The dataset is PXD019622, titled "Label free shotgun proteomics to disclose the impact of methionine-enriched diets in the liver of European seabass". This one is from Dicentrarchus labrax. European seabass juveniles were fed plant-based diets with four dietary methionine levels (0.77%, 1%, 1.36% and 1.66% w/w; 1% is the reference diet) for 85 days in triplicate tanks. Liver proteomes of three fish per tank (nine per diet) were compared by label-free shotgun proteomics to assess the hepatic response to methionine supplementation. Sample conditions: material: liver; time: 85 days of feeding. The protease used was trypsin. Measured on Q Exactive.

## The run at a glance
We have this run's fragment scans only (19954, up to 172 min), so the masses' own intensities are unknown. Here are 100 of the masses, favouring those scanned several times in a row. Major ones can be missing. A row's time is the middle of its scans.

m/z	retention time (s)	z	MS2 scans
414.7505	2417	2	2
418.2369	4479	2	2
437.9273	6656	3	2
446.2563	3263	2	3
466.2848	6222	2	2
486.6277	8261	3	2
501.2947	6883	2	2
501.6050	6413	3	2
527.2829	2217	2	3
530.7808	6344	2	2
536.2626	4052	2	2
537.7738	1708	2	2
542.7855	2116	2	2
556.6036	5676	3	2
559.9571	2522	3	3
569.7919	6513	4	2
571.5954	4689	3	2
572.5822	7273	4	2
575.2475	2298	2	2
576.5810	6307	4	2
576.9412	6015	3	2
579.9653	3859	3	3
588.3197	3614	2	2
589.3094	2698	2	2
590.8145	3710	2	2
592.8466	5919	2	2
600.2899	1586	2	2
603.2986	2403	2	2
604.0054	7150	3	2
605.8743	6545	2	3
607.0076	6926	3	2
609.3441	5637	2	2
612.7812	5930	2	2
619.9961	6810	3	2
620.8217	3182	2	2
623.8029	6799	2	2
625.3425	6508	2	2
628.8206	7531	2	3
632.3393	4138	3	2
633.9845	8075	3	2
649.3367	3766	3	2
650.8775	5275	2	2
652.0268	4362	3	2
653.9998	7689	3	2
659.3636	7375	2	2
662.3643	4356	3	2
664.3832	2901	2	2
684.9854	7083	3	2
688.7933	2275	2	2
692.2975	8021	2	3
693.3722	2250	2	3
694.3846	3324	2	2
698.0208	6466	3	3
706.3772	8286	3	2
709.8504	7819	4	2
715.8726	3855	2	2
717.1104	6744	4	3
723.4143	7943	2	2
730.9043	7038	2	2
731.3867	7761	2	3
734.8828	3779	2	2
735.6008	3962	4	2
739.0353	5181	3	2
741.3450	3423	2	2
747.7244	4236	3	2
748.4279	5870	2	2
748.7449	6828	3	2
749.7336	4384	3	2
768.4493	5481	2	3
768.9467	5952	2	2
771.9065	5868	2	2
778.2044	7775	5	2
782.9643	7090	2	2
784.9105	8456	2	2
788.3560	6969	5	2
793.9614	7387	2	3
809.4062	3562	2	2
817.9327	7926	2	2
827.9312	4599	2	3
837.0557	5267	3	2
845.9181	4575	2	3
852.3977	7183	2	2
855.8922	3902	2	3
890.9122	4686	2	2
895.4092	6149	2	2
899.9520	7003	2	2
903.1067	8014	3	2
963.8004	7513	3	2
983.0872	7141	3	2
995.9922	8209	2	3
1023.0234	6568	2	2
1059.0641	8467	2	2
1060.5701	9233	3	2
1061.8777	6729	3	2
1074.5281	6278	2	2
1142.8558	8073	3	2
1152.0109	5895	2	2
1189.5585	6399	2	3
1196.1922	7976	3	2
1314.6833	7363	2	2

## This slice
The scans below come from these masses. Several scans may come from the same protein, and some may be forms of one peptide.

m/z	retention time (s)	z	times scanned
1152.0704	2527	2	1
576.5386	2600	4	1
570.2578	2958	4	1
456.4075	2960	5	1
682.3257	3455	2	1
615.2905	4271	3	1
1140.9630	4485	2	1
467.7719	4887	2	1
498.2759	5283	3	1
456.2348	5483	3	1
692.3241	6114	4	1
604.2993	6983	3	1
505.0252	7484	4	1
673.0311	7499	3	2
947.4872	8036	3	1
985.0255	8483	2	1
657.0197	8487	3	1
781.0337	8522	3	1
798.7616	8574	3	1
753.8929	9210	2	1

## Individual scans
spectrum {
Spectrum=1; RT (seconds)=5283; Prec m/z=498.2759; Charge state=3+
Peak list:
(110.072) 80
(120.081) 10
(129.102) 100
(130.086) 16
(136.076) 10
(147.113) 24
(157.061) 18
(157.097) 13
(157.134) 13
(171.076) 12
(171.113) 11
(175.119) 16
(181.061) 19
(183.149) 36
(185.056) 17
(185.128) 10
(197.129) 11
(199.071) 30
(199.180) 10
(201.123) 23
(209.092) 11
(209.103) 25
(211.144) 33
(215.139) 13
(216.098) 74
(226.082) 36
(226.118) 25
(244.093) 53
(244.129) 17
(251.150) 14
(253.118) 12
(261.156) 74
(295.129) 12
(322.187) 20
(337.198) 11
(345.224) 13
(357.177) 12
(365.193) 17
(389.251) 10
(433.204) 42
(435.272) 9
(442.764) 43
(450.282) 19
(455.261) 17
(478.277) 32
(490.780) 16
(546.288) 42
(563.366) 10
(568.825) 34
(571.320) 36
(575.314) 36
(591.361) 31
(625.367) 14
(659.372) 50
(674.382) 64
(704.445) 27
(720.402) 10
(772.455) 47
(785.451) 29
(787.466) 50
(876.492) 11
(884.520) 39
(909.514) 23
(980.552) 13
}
Leading candidate: NELGVAHLLLGDNK (prob. 0.99)
Fragment assignments:
mz,ion
147.113,y1
261.156,y2
433.204,y4
546.288,y5
659.372,y6
772.455,y7
909.514,y8
455.261,y8²⁺
980.552,y9
490.780,y9²⁺
568.825,y11²⁺
625.367,y12²⁺
244.093,b2
357.177,b3
129.102,y1-H2O
130.086,y1-NH3
244.129,y2-NH3
226.082,b2-H2O
216.098,a2
157.097,int(GV)
171.113,int(LG)
209.103,int(AH)
251.150,int(HL)
322.187,int(AHL)
365.193,int(GVAH)
435.272,int(AHLL)
110.072,immonium H

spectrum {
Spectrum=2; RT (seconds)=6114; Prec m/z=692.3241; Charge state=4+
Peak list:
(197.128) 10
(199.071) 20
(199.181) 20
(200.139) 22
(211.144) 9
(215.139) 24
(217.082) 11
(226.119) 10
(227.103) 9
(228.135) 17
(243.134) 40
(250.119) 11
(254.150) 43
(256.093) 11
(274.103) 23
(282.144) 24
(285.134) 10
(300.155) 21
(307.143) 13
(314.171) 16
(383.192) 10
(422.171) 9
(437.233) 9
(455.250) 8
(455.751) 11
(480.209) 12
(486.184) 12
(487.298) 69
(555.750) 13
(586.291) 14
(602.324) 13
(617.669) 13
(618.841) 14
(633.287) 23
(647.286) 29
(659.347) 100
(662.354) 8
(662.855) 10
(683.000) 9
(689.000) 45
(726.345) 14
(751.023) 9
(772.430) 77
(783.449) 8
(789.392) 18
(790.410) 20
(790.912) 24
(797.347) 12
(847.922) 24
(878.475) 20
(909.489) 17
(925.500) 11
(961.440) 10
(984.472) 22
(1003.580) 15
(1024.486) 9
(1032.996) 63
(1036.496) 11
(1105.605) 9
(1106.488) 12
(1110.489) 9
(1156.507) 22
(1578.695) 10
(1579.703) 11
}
Leading candidate: EGLESGEPGTDDGRFYFHLGDALQR (prob. 0.90)
Fragment assignments:
mz,ion
487.298,y4
602.324,y5
659.347,y6
772.430,y7
909.489,y8
455.250,y8²⁺
790.410,y13²⁺
847.922,y14²⁺
984.472,y17²⁺
1032.996,y18²⁺
689.000,y18³⁺
751.023,y20³⁺
300.155,b3
1024.486,y18-NH3²⁺
282.144,b3-H2O
199.071,int(ES-H2O)
215.139,int(LE-CO)
217.082,int(ES)
227.103,int(EP)
243.134,int(LE)
256.093,int(ESG-H2O)
274.103,int(ESG)
285.134,int(FH)
486.184,int(PGTDD)
790.912,y13²⁺+i

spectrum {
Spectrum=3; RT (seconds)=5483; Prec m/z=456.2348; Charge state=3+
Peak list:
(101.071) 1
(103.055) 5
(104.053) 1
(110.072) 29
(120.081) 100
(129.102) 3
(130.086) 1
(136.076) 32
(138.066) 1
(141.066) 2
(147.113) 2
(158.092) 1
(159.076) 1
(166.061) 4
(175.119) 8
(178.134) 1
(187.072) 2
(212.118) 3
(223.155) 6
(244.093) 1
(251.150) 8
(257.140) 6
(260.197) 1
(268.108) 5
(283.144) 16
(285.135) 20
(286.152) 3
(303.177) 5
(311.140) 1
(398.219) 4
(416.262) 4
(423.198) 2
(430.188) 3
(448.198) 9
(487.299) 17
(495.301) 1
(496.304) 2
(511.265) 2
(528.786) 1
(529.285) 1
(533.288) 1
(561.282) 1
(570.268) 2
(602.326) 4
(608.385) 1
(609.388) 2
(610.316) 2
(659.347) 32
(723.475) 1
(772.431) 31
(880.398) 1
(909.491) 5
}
Compared with scan 2, the neutral mass is about 1399.58 Da lighter. Shared peaks include scan 2's y4, y5, y6, y7 and y8.
Leading candidate: FYFHLGDALQR (prob. 0.99)
Fragment assignments:
mz,ion
175.119,y1
303.177,y2
416.262,y3
487.299,y4
602.326,y5
659.347,y6
772.431,y7
909.491,y8
528.786,y9²⁺
610.316,y10²⁺
311.140,b2
880.398,b7
158.092,y1-NH3
286.152,y2-NH3
283.144,a2
159.076,int(DA-CO)
187.072,int(DA)
223.155,int(HL-CO)
244.093,int(GDA)
251.150,int(HL)
257.140,int(FH-CO)
285.135,int(FH)
398.219,int(FHL)
423.198,int(HLGD)
448.198,int(YFH)
561.282,int(YFHL)
101.071,immonium Q
110.072,immonium H
120.081,immonium F
136.076,immonium Y
529.285,y9²⁺+i

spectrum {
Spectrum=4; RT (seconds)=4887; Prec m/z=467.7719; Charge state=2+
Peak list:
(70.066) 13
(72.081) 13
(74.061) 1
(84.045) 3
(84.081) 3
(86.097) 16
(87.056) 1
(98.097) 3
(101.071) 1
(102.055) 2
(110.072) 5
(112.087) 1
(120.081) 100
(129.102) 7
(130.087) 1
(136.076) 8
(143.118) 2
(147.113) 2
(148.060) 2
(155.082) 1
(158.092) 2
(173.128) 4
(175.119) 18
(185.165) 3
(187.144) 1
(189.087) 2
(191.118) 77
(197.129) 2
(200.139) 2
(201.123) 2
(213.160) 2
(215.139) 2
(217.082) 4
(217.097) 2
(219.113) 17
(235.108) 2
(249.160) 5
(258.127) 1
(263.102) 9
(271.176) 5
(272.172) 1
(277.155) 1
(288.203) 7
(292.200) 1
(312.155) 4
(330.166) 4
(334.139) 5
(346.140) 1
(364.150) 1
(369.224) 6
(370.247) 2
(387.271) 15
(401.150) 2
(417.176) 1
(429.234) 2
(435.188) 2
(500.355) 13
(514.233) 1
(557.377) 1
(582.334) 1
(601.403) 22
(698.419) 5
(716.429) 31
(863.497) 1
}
Leading candidate: AFDTLVLR (prob. 0.99)
Fragment assignments:
mz,ion
175.119,y1
288.203,y2
387.271,y3
500.355,y4
601.403,y5
716.429,y6
863.497,y7
219.113,b2
334.139,b3
435.188,b4
158.092,y1-NH3
271.176,y2-NH3
370.247,y3-NH3
292.200,y5-H2O²⁺
698.419,y6-H2O
417.176,b4-H2O
191.118,a2
185.165,int(LV-CO)
187.144,int(TL-CO)
189.087,int(DT-CO)
197.129,int(TL-H2O)
213.160,int(LV)
215.139,int(TL)
217.082,int(DT)
235.108,int(FD-CO)
263.102,int(FD)
312.155,int(DTL-H2O)
330.166,int(DTL)
346.140,int(FDT-H2O)
364.150,int(FDT)
429.234,int(DTLV)
72.081,immonium V
74.061,immonium T
86.097,immonium L/I
112.087,immonium R-NH3
120.081,immonium F

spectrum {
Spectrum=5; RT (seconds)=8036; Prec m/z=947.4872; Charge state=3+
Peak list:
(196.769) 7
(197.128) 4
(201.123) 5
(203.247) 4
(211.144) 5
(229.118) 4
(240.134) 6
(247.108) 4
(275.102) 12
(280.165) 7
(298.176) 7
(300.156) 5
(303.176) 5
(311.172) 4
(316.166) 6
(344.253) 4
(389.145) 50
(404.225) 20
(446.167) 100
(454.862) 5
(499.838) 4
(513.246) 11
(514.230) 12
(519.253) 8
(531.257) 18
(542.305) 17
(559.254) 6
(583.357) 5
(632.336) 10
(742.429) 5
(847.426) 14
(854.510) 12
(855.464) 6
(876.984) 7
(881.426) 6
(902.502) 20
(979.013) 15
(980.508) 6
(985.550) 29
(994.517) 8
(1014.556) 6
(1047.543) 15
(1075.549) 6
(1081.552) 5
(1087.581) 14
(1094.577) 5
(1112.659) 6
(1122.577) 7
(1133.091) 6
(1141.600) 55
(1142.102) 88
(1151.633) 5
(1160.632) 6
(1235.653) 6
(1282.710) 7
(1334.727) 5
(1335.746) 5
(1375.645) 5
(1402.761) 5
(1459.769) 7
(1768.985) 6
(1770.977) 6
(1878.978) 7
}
Leading candidate: (-17.03)-QYNGIPLDGRPMNIQLVTSQIDTQR (prob. 0.99)
Fragment assignments:
mz,ion
303.176,y2
404.225,y3
519.253,y4
632.336,y5
847.426,y7
1047.543,y9
1160.632,y10
979.013,y17²⁺
1141.600,y20²⁺
275.102,b2
389.145,b3
446.167,b4
559.254,b5
1133.091,y20-NH3²⁺
247.108,a2
531.257,a5
201.123,int(VT)
211.144,int(IP)
229.118,int(LD)
1142.102,y20²⁺+i

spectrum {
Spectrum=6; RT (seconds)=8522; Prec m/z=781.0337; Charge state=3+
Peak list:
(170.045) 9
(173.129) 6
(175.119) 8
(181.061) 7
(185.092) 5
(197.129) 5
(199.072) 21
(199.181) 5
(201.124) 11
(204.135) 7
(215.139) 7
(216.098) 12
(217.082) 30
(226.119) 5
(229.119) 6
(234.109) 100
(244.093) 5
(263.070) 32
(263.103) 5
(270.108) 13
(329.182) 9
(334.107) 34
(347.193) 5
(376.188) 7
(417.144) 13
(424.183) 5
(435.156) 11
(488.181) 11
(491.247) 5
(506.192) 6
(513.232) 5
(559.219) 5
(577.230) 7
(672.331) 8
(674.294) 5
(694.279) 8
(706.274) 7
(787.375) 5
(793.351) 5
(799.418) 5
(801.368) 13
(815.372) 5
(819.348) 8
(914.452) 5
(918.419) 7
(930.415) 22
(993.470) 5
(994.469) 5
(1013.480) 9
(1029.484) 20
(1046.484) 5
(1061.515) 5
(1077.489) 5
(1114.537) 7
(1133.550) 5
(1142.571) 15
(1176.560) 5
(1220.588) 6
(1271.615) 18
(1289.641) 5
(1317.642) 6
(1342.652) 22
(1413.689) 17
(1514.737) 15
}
Leading candidate: M(+15.99)DATAAELVEERDTALDFLSQ (prob. 0.99)
Fragment assignments:
mz,ion
234.109,y2
347.193,y3
263.070,b2
334.107,b3
435.156,b4
506.192,b5
577.230,b6
706.274,b7
918.419,b9
216.098,y2-H2O
217.082,y2-NH3
329.182,y3-H2O
199.072,b2-CH4SO
270.108,b3-CH4SO
417.144,b4-H2O
488.181,b5-H2O
513.232,b6-CH4SO
559.219,b6-H2O
801.368,b15-H2O²⁺
173.129,int(LS-CO)
201.124,int(LS)
229.119,int(VE)
263.103,int(DF)
376.188,int(LDF)

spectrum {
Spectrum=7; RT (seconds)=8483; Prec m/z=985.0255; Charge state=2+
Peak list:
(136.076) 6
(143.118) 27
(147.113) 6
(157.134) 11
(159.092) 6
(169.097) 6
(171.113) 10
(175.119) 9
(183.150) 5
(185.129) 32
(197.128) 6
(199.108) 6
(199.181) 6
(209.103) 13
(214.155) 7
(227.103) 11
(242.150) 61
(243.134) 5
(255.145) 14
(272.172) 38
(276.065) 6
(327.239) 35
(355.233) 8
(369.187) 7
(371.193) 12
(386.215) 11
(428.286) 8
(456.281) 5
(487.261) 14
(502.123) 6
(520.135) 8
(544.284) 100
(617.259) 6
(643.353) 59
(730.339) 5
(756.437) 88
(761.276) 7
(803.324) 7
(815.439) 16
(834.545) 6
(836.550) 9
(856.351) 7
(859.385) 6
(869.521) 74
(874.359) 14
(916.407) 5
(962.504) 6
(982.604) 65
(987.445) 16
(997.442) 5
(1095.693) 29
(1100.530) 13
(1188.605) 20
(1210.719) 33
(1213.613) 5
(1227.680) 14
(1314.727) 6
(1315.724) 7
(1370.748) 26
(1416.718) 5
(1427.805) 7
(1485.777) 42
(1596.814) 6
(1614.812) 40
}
Leading candidate: IAGIEDC(+57.02)DLLLLVGTNPR (prob. 0.99)
Fragment assignments:
mz,ion
175.119,y1
272.172,y2
386.215,y3
487.261,y4
544.284,y5
643.353,y6
756.437,y7
869.521,y8
982.604,y9
1095.693,y10
1210.719,y11
1370.748,y12
1485.777,y13
1614.812,y14
185.129,b2
242.150,b3
355.233,b4
874.359,b8
987.445,b9
1100.530,b10
1213.613,b11
255.145,y2-NH3
369.187,y3-NH3
1596.814,y14-H2O
856.351,b8-H2O
157.134,a2
214.155,a3
327.239,a4
143.118,int(GI-CO)
171.113,int(GI)
243.134,int(IE)
276.065,int(DC(+57.02))
371.193,int(AGIE)
520.135,int(EDC(+57.02)D)

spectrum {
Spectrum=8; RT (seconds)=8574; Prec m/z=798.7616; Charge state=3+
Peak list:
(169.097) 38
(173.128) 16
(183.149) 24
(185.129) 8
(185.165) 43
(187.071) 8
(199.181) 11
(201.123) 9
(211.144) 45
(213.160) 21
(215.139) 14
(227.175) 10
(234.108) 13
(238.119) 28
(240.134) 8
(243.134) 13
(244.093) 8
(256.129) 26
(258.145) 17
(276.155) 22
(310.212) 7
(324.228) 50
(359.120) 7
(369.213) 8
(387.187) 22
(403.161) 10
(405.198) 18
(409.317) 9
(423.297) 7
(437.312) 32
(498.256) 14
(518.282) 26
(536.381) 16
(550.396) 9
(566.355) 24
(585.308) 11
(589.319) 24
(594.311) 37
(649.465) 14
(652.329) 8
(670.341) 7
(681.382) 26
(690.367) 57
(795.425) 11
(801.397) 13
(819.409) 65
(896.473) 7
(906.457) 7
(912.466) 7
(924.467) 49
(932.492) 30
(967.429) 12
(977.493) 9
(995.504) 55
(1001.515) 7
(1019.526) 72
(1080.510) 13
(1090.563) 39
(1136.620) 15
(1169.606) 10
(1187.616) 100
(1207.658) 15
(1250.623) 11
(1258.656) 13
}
Leading candidate: none found

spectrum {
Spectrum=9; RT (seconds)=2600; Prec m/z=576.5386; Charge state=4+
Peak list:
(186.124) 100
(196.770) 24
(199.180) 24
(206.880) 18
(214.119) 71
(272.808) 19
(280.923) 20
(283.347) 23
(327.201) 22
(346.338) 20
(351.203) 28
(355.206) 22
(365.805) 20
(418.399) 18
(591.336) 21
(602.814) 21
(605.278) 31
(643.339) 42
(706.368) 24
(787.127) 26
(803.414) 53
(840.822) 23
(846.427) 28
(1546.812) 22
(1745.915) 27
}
Leading candidate: NVIIWGNHSSTQYPDVHHAK (prob. 0.90)
Fragment assignments:
mz,ion
355.206,y3
591.336,y5
706.368,y6
803.414,y7
214.119,b2
327.201,b3
186.124,a2

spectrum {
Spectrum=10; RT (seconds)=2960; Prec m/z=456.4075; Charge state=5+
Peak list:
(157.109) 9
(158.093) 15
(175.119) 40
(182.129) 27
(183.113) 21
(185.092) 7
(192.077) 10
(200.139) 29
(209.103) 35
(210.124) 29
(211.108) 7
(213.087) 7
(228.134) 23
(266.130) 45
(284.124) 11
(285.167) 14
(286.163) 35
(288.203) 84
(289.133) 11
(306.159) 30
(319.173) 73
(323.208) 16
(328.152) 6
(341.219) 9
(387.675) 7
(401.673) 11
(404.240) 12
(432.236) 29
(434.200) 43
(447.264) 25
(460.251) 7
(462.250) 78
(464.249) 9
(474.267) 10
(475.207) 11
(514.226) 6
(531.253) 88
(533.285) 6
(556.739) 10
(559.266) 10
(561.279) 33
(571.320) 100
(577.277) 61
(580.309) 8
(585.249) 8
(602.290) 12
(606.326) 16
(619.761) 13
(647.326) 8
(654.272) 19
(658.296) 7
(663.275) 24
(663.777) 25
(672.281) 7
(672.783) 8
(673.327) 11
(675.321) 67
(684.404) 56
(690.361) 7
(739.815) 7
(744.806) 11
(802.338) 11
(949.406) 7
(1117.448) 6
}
Leading candidate: AHHDFGHFYGSSYVAAPDGSR (prob. 0.99)
Fragment assignments:
mz,ion
175.119,y1
319.173,y3
434.200,y4
531.253,y5
266.130,y5²⁺
602.290,y6
673.327,y7
209.103,b2
802.338,b7
401.673,b7²⁺
949.406,b8
475.207,b8²⁺
556.739,b9²⁺
585.249,b10²⁺
672.281,b12²⁺
157.109,y1-H2O
158.093,y1-NH3
514.226,y5-NH3
328.152,b3-H2O
619.761,b11-H2O²⁺
663.275,b12-H2O²⁺
744.806,b13-H2O²⁺
284.124,int(APD)
663.777,b12-H2O²⁺+i
672.783,b12²⁺+i
Further peaks fit a co-eluting peptide: RQFENLDGVMR (3+), giving b2 285.167, y2 306.159, b3 432.236, y4 462.250, b4 561.279, y5 577.277, b5 675.321, y6 690.361

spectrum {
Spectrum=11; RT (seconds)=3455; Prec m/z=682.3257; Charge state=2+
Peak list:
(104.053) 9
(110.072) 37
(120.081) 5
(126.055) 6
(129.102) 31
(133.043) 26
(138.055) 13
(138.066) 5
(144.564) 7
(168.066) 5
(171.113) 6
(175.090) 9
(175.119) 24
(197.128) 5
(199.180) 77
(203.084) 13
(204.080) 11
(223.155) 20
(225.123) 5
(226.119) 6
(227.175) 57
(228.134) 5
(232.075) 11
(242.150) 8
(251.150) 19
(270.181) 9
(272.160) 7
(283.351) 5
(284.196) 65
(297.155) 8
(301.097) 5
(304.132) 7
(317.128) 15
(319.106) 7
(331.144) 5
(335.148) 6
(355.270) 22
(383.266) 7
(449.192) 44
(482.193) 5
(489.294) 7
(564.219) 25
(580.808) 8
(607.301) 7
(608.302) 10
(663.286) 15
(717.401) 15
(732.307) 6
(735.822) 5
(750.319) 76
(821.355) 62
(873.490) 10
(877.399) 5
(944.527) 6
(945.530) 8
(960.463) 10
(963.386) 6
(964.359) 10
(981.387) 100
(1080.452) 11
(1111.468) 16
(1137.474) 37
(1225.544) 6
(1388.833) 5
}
Leading candidate: LLGVC(+57.02)ASVDNC(+57.02)R (prob. 0.99)
Fragment assignments:
mz,ion
175.119,y1
335.148,y2
449.192,y3
564.219,y4
663.286,y5
750.319,y6
821.355,y7
981.387,y8
1080.452,y9
1137.474,y10
227.175,b2
284.196,b3
383.266,b4
732.307,y6-H2O
964.359,y8-NH3
482.193,y8-H2O²⁺
199.180,a2
355.270,a4
171.113,int(LG)
204.080,int(C(+57.02)A-CO)
232.075,int(C(+57.02)A)
270.181,int(LGV)
301.097,int(C(+57.02)AS-H2O)
317.128,int(GVC(+57.02))
319.106,int(C(+57.02)AS)
331.144,int(VC(+57.02)A)
133.043,immonium C(cam)

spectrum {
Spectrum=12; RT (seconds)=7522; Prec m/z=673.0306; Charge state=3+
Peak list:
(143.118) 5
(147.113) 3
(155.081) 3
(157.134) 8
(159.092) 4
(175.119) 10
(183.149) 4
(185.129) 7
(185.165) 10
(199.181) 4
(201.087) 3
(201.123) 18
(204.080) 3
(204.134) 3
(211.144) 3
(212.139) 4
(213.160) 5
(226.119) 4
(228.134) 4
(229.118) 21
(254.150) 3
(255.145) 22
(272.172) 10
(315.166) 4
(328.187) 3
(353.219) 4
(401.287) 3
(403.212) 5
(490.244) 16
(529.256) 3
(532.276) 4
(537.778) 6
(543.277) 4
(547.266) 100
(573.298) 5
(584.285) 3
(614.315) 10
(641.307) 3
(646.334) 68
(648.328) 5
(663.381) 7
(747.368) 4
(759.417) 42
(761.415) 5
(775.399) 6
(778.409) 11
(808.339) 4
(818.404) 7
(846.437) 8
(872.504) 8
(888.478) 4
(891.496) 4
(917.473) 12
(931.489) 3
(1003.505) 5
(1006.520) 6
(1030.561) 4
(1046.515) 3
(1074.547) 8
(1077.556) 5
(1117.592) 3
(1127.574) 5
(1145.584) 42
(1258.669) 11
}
Leading candidate: VEVGFKDIDAAILVGSMPR (prob. 0.99)
Fragment assignments:
mz,ion
175.119,y1
272.172,y2
403.212,y3
490.244,y4
547.266,y5
646.334,y6
759.417,y7
872.504,y8
229.118,b2
328.187,b3
532.276,b5
775.399,b7
888.478,b8
1003.505,b9
1074.547,b10
537.778,b10²⁺
1145.584,b11
573.298,b11²⁺
1258.669,b12
255.145,y2-NH3
529.256,y5-H2O
1127.574,b11-H2O
201.123,a2
1117.592,a11
157.134,int(AI-CO)
185.129,int(AI)
185.165,int(LV-CO)
213.160,int(LV)

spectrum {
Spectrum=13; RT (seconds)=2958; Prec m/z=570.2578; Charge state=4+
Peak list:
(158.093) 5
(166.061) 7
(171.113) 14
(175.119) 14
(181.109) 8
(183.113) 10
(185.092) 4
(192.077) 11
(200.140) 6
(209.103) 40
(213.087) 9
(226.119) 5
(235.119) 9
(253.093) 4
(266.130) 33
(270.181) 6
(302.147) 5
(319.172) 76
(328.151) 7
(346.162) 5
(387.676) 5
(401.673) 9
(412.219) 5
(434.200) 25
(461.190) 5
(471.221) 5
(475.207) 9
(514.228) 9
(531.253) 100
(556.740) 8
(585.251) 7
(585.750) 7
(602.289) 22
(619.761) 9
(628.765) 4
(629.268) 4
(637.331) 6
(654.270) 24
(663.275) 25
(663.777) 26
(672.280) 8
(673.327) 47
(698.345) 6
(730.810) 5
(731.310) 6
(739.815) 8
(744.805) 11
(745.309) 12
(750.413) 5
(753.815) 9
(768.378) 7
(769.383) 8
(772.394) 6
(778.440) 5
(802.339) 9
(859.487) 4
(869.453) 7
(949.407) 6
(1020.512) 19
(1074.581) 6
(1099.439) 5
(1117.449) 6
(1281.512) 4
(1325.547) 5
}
Same neutral mass as scan 10, at another charge and at about the same time. The peaks in common include that scan's b12²⁺, y1, y3, y4, y5, y5²⁺, y6 and y7.
Leading candidate: AHHDFGHFYGSSYVAAPDGSR (prob. 0.99)
Fragment assignments:
mz,ion
175.119,y1
319.172,y3
434.200,y4
531.253,y5
266.130,y5²⁺
602.289,y6
673.327,y7
772.394,y8
209.103,b2
346.162,b3
461.190,b4
802.339,b7
401.673,b7²⁺
949.407,b8
475.207,b8²⁺
556.740,b9²⁺
585.251,b10²⁺
628.765,b11²⁺
672.280,b12²⁺
753.815,b13²⁺
158.093,y1-NH3
302.147,y3-NH3
514.228,y5-NH3
328.151,b3-H2O
619.761,b11-H2O²⁺
1325.547,b12-H2O
663.275,b12-H2O²⁺
744.805,b13-H2O²⁺
181.109,a2
171.113,int(VA)
185.092,int(PD-CO)
213.087,int(PD)
253.093,int(HD)
585.750,b10²⁺+i
629.268,b11²⁺+i
663.777,b12-H2O²⁺+i
745.309,b13-H2O²⁺+i

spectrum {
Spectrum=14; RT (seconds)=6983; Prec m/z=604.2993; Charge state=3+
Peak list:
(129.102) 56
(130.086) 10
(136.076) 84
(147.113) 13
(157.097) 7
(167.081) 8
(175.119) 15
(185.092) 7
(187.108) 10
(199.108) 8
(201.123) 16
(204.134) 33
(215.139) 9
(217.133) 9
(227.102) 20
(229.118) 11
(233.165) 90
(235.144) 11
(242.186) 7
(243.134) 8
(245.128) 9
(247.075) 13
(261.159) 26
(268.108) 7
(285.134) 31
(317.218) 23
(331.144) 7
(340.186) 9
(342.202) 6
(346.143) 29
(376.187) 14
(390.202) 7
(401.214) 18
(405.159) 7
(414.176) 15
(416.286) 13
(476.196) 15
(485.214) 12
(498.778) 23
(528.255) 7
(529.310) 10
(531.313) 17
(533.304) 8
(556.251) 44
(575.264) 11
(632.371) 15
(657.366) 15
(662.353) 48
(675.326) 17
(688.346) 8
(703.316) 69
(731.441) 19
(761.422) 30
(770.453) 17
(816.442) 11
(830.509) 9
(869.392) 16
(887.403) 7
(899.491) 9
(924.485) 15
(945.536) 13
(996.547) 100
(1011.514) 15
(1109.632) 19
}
Leading candidate: FHEAAFPSYVMDVIGK (prob. 0.99)
Fragment assignments:
mz,ion
147.113,y1
204.134,y2
317.218,y3
416.286,y4
531.313,y5
662.353,y6
761.422,y7
924.485,y8
1011.514,y9
285.134,b2
414.176,b3
485.214,b4
556.251,b5
703.316,b6
887.403,b8
129.102,y1-H2O
130.086,y1-NH3
187.108,y2-NH3
869.392,b8-H2O
528.255,a5
675.326,a6
157.097,int(PS-CO)
167.081,int(PS-H2O)
185.092,int(PS)
217.133,int(FP-CO)
245.128,int(FP)
247.075,int(MD)
346.143,int(VMD)
136.076,immonium Y
Further peaks fit a co-eluting peptide: FLEVIKPFC(+57.02)AVLPEIQKPER (4+), giving y1 175.119, b2 261.159, b3 390.202, y3 401.214, y4 529.310, y5 657.366, y6 770.453, y7 899.491, y8 996.547, y9 1109.632

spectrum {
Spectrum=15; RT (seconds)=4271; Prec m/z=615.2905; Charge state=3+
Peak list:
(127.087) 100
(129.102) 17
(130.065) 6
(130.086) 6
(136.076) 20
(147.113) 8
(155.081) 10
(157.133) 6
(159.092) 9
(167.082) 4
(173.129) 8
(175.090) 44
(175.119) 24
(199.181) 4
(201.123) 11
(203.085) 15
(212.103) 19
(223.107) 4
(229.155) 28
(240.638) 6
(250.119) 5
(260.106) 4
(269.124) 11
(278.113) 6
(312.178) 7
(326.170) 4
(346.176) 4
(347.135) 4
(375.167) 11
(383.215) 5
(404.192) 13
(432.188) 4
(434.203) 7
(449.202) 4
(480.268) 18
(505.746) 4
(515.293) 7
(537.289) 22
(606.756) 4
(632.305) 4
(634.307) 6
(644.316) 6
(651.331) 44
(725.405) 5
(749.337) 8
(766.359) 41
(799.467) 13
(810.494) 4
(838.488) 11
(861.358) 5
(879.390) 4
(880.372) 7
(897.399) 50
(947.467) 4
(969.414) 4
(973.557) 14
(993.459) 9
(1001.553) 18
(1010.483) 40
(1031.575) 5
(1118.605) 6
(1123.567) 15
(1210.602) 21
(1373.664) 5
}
Leading candidate: AMGPNYSIIMDNGPAHR (prob. 0.99)
Fragment assignments:
mz,ion
175.119,y1
312.178,y2
383.215,y3
480.268,y4
240.638,y4²⁺
537.289,y5
651.331,y6
326.170,y6²⁺
766.359,y7
897.399,y8
449.202,y8²⁺
1010.483,y9
505.746,y9²⁺
1123.567,y10
1210.602,y11
1373.664,y12
203.085,b2
260.106,b3
947.467,b9
634.307,y6-NH3
749.337,y7-NH3
375.167,y7-NH3²⁺
879.390,y8-H2O
880.372,y8-NH3
993.459,y9-NH3
175.090,a2
127.087,int(GP-CO)
155.081,int(GP)
173.129,int(SI-CO)
201.123,int(SI)
212.103,int(PN)
250.119,int(NY-CO)
269.124,int(GPN)
278.113,int(NY)
432.188,int(GPNY)
136.076,immonium Y

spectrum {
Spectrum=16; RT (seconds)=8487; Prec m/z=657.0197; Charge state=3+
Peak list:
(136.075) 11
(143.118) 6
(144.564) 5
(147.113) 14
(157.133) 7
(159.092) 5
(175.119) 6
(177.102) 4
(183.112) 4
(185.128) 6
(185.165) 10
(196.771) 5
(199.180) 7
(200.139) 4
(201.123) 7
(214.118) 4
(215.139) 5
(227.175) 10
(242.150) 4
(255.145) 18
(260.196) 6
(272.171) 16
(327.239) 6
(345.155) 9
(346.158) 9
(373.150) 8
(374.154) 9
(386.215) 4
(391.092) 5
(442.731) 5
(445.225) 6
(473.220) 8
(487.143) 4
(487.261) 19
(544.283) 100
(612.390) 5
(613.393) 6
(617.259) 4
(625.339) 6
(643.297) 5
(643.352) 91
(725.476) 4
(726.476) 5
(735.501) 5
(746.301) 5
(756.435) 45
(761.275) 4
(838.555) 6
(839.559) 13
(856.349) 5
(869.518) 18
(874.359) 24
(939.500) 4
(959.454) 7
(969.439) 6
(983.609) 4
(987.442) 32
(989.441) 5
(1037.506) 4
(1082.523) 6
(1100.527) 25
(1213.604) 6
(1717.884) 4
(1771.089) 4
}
Same neutral mass as scan 7, at another charge and at about the same time. Shared peaks include that scan's y1, y2, y3, y4, y5, y6, y7 and y8.
Leading candidate: IAGIEDC(+57.02)DLLLLVGTNPR (prob. 0.99)
Fragment assignments:
mz,ion
175.119,y1
272.171,y2
386.215,y3
487.261,y4
544.283,y5
643.352,y6
756.435,y7
869.518,y8
185.128,b2
242.150,b3
874.359,b8
987.442,b9
1100.527,b10
1213.604,b11
255.145,y2-NH3
625.339,y6-H2O
856.349,b8-H2O
969.439,b9-H2O
1082.523,b10-H2O
157.133,a2
959.454,a9
199.180,int(LL-CO)
227.175,int(LL)
391.092,int(DC(+57.02)D)

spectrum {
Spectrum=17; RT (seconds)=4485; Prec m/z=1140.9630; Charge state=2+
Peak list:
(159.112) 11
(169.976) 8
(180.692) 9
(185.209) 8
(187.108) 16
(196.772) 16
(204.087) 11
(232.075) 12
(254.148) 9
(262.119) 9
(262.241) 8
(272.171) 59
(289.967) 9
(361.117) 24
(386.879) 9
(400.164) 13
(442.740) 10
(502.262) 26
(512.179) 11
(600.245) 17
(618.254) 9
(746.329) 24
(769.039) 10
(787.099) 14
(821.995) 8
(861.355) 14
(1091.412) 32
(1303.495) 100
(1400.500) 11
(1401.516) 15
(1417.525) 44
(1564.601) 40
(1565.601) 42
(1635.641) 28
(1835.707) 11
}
Leading candidate: VSVC(+57.02)AEAFNPDDDDEDTEPR (prob. 0.99)
Fragment assignments:
mz,ion
272.171,y2
502.262,y4
746.329,y6
861.355,y7
1091.412,y9
1303.495,y11
1417.525,y12
1564.601,y13
1635.641,y14
1835.707,y16
187.108,b2
1400.500,y12-NH3
159.112,a2
232.075,int(C(+57.02)A)
262.119,int(FN)
361.117,int(C(+57.02)AE)
1565.601,y13+i

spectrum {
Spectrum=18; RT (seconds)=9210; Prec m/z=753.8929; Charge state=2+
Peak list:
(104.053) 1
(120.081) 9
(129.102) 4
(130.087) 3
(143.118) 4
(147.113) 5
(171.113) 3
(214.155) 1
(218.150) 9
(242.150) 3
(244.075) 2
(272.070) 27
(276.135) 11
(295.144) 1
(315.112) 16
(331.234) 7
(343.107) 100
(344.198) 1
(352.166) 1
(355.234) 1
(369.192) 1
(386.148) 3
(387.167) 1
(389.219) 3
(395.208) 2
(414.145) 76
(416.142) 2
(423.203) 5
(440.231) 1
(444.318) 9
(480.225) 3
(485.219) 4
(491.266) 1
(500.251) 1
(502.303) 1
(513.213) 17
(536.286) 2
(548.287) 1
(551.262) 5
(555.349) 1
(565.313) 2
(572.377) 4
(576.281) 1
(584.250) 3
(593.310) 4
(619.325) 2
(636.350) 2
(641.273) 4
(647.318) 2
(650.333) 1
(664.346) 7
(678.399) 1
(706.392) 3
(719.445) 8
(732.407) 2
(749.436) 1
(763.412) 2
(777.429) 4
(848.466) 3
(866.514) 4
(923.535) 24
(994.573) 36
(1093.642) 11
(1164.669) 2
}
Leading candidate: C(+39.99)GAAAVAGFFQILAK (prob. 0.70); else something unlisted (prob. 0.30)
Fragment assignments:
mz,ion
147.113,y1
218.150,y2
331.234,y3
444.318,y4
572.377,y5
719.445,y6
866.514,y7
923.535,y8
994.573,y9
1093.642,y10
1164.669,y11
272.070,b3
343.107,b4
414.145,b5
513.213,b6
584.250,b7
641.273,b8
129.102,y1-H2O
130.087,y1-NH3
555.349,y5-NH3
244.075,a3
315.112,a4
386.148,a5
485.219,a6
143.118,int(AV-CO)
171.113,int(AV)
214.155,int(QI-CO)
242.150,int(QI)
276.135,int(FQ)
295.144,int(FF)
352.166,int(GFF)
355.234,int(QIL)
389.219,int(FQI)
423.203,int(FFQ)
480.225,int(GFFQ)
502.303,int(FQIL)
536.286,int(FFQI)
120.081,immonium F

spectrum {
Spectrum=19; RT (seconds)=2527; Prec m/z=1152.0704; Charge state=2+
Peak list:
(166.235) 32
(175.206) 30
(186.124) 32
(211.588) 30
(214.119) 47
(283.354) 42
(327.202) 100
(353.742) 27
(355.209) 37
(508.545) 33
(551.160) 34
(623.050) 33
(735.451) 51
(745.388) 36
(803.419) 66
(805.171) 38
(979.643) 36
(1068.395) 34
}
The same neutral mass as scan 9, at another charge. Recurring here: scan 9's b2, b3, y3 and y7.
Leading candidate: NVIIWGNHSSTQYPDVHHAK (prob. 0.60); else something unlisted (prob. 0.40)
Fragment assignments:
mz,ion
355.209,y3
803.419,y7
214.119,b2
327.202,b3
186.124,a2

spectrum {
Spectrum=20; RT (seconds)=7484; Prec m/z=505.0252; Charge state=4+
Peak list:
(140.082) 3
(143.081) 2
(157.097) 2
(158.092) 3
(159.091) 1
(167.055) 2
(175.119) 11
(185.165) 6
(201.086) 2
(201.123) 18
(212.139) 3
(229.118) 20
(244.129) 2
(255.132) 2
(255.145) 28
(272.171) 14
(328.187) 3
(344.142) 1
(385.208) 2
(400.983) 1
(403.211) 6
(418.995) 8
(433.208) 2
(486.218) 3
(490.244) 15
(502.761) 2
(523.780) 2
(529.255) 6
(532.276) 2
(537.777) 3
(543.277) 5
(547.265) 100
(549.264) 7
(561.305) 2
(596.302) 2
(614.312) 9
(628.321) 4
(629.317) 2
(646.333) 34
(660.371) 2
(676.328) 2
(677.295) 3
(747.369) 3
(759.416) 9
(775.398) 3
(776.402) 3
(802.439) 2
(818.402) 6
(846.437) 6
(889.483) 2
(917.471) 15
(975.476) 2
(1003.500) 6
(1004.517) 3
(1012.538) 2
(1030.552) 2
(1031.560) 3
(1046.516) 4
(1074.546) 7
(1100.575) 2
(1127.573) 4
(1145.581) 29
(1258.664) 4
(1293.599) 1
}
The same neutral mass as scan 12, in a different charge state. The peaks in common include scan 12's b12, y1, y2, y3, y4, y5, y6 and y7.
Leading candidate: VEVGFKDIDAAILVGSMPR (prob. 0.99)
Fragment assignments:
mz,ion
175.119,y1
272.171,y2
403.211,y3
490.244,y4
547.265,y5
646.333,y6
759.416,y7
229.118,b2
328.187,b3
385.208,b4
532.276,b5
660.371,b6
775.398,b7
1003.500,b9
1074.546,b10
537.777,b10²⁺
1145.581,b11
1258.664,b12
158.092,y1-NH3
255.145,y2-NH3
529.255,y5-H2O
628.321,y6-H2O
1127.573,b11-H2O
201.123,a2
143.081,int(AA)
157.097,int(VG)
244.129,int(KD)
344.142,int(DID)
433.208,int(EVGF)

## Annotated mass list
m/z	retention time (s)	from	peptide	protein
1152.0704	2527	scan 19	NVIIWGNHSSTQYPDVHHAK (uncertain)	Malate dehydrogenase (A0A8C4E2L8), if the peptide is right
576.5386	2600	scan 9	NVIIWGNHSSTQYPDVHHAK	Malate dehydrogenase (A0A8C4E2L8)
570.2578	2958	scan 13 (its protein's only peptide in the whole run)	AHHDFGHFYGSSYVAAPDGSR	upb1 (rests on one peptide)
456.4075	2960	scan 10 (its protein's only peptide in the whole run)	AHHDFGHFYGSSYVAAPDGSR	upb1 (rests on one peptide)
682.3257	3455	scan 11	LLGVC(+57.02)ASVDNC(+57.02)R	a1cf
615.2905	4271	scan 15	AMGPNYSIIMDNGPAHR	Zgc:152830 (A0A8C4IL49)
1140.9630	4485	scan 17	VSVC(+57.02)AEAFNPDDDDEDTEPR	cAMP-dependent protein kinase type II-alpha regulatory subunit (A0A8P4KDA0)
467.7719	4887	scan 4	AFDTLVLR	Aspartyl/asparaginyl beta-hydroxylase (A0A8P4GI56)
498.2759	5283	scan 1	NELGVAHLLLGDNK	Aspartyl/asparaginyl beta-hydroxylase (A0A8P4GI56)
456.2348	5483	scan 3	FYFHLGDALQR	Aspartyl/asparaginyl beta-hydroxylase (A0A8P4GI56)
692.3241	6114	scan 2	EGLESGEPGTDDGRFYFHLGDALQR	Aspartyl/asparaginyl beta-hydroxylase (A0A8P4GI56)
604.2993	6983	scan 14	FHEAAFPSYVMDVIGK	RNA helicase (A0A8C4HW79)
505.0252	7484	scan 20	VEVGFKDIDAAILVGSMPR	Malate dehydrogenase (A0A8C4E2L8)
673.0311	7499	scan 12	VEVGFKDIDAAILVGSMPR	Malate dehydrogenase (A0A8C4E2L8)
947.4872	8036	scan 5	(-17.03)-QYNGIPLDGRPMNIQLVTSQIDTQR	Aly/REF export factor (A0A8P4JZ39)
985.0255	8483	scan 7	IAGIEDC(+57.02)DLLLLVGTNPR	NADH-ubiquinone oxidoreductase 75 kDa subunit, mitochondrial (A0A8C4P134)
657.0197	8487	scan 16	IAGIEDC(+57.02)DLLLLVGTNPR	NADH-ubiquinone oxidoreductase 75 kDa subunit, mitochondrial (A0A8C4P134)
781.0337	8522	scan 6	M(+15.99)DATAAELVEERDTALDFLSQ	Malate dehydrogenase (A0A8C4E2L8)
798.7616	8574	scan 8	unknown	-
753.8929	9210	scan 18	C(+39.99)GAAAVAGFFQILAK (uncertain)	Zgc:152830 (A0A8C4IL49), if the peptide is right

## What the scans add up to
- Scans 1, 2, 3 and 4: 4 peptides of Aspartyl/asparaginyl beta-hydroxylase (unm_hu7910, A0A8P4GI56). These scans cover residues 349-356, 444-457 and 499-523 of its 744 residues.
- Scans 6, 9, 12 and 20: 3 peptides of Malate dehydrogenase (LOC127355049, A0A8C4E2L8). These scans cover residues 92-110, 198-217 and 331-351 of its 351 residues. Scan 19 may belong here too.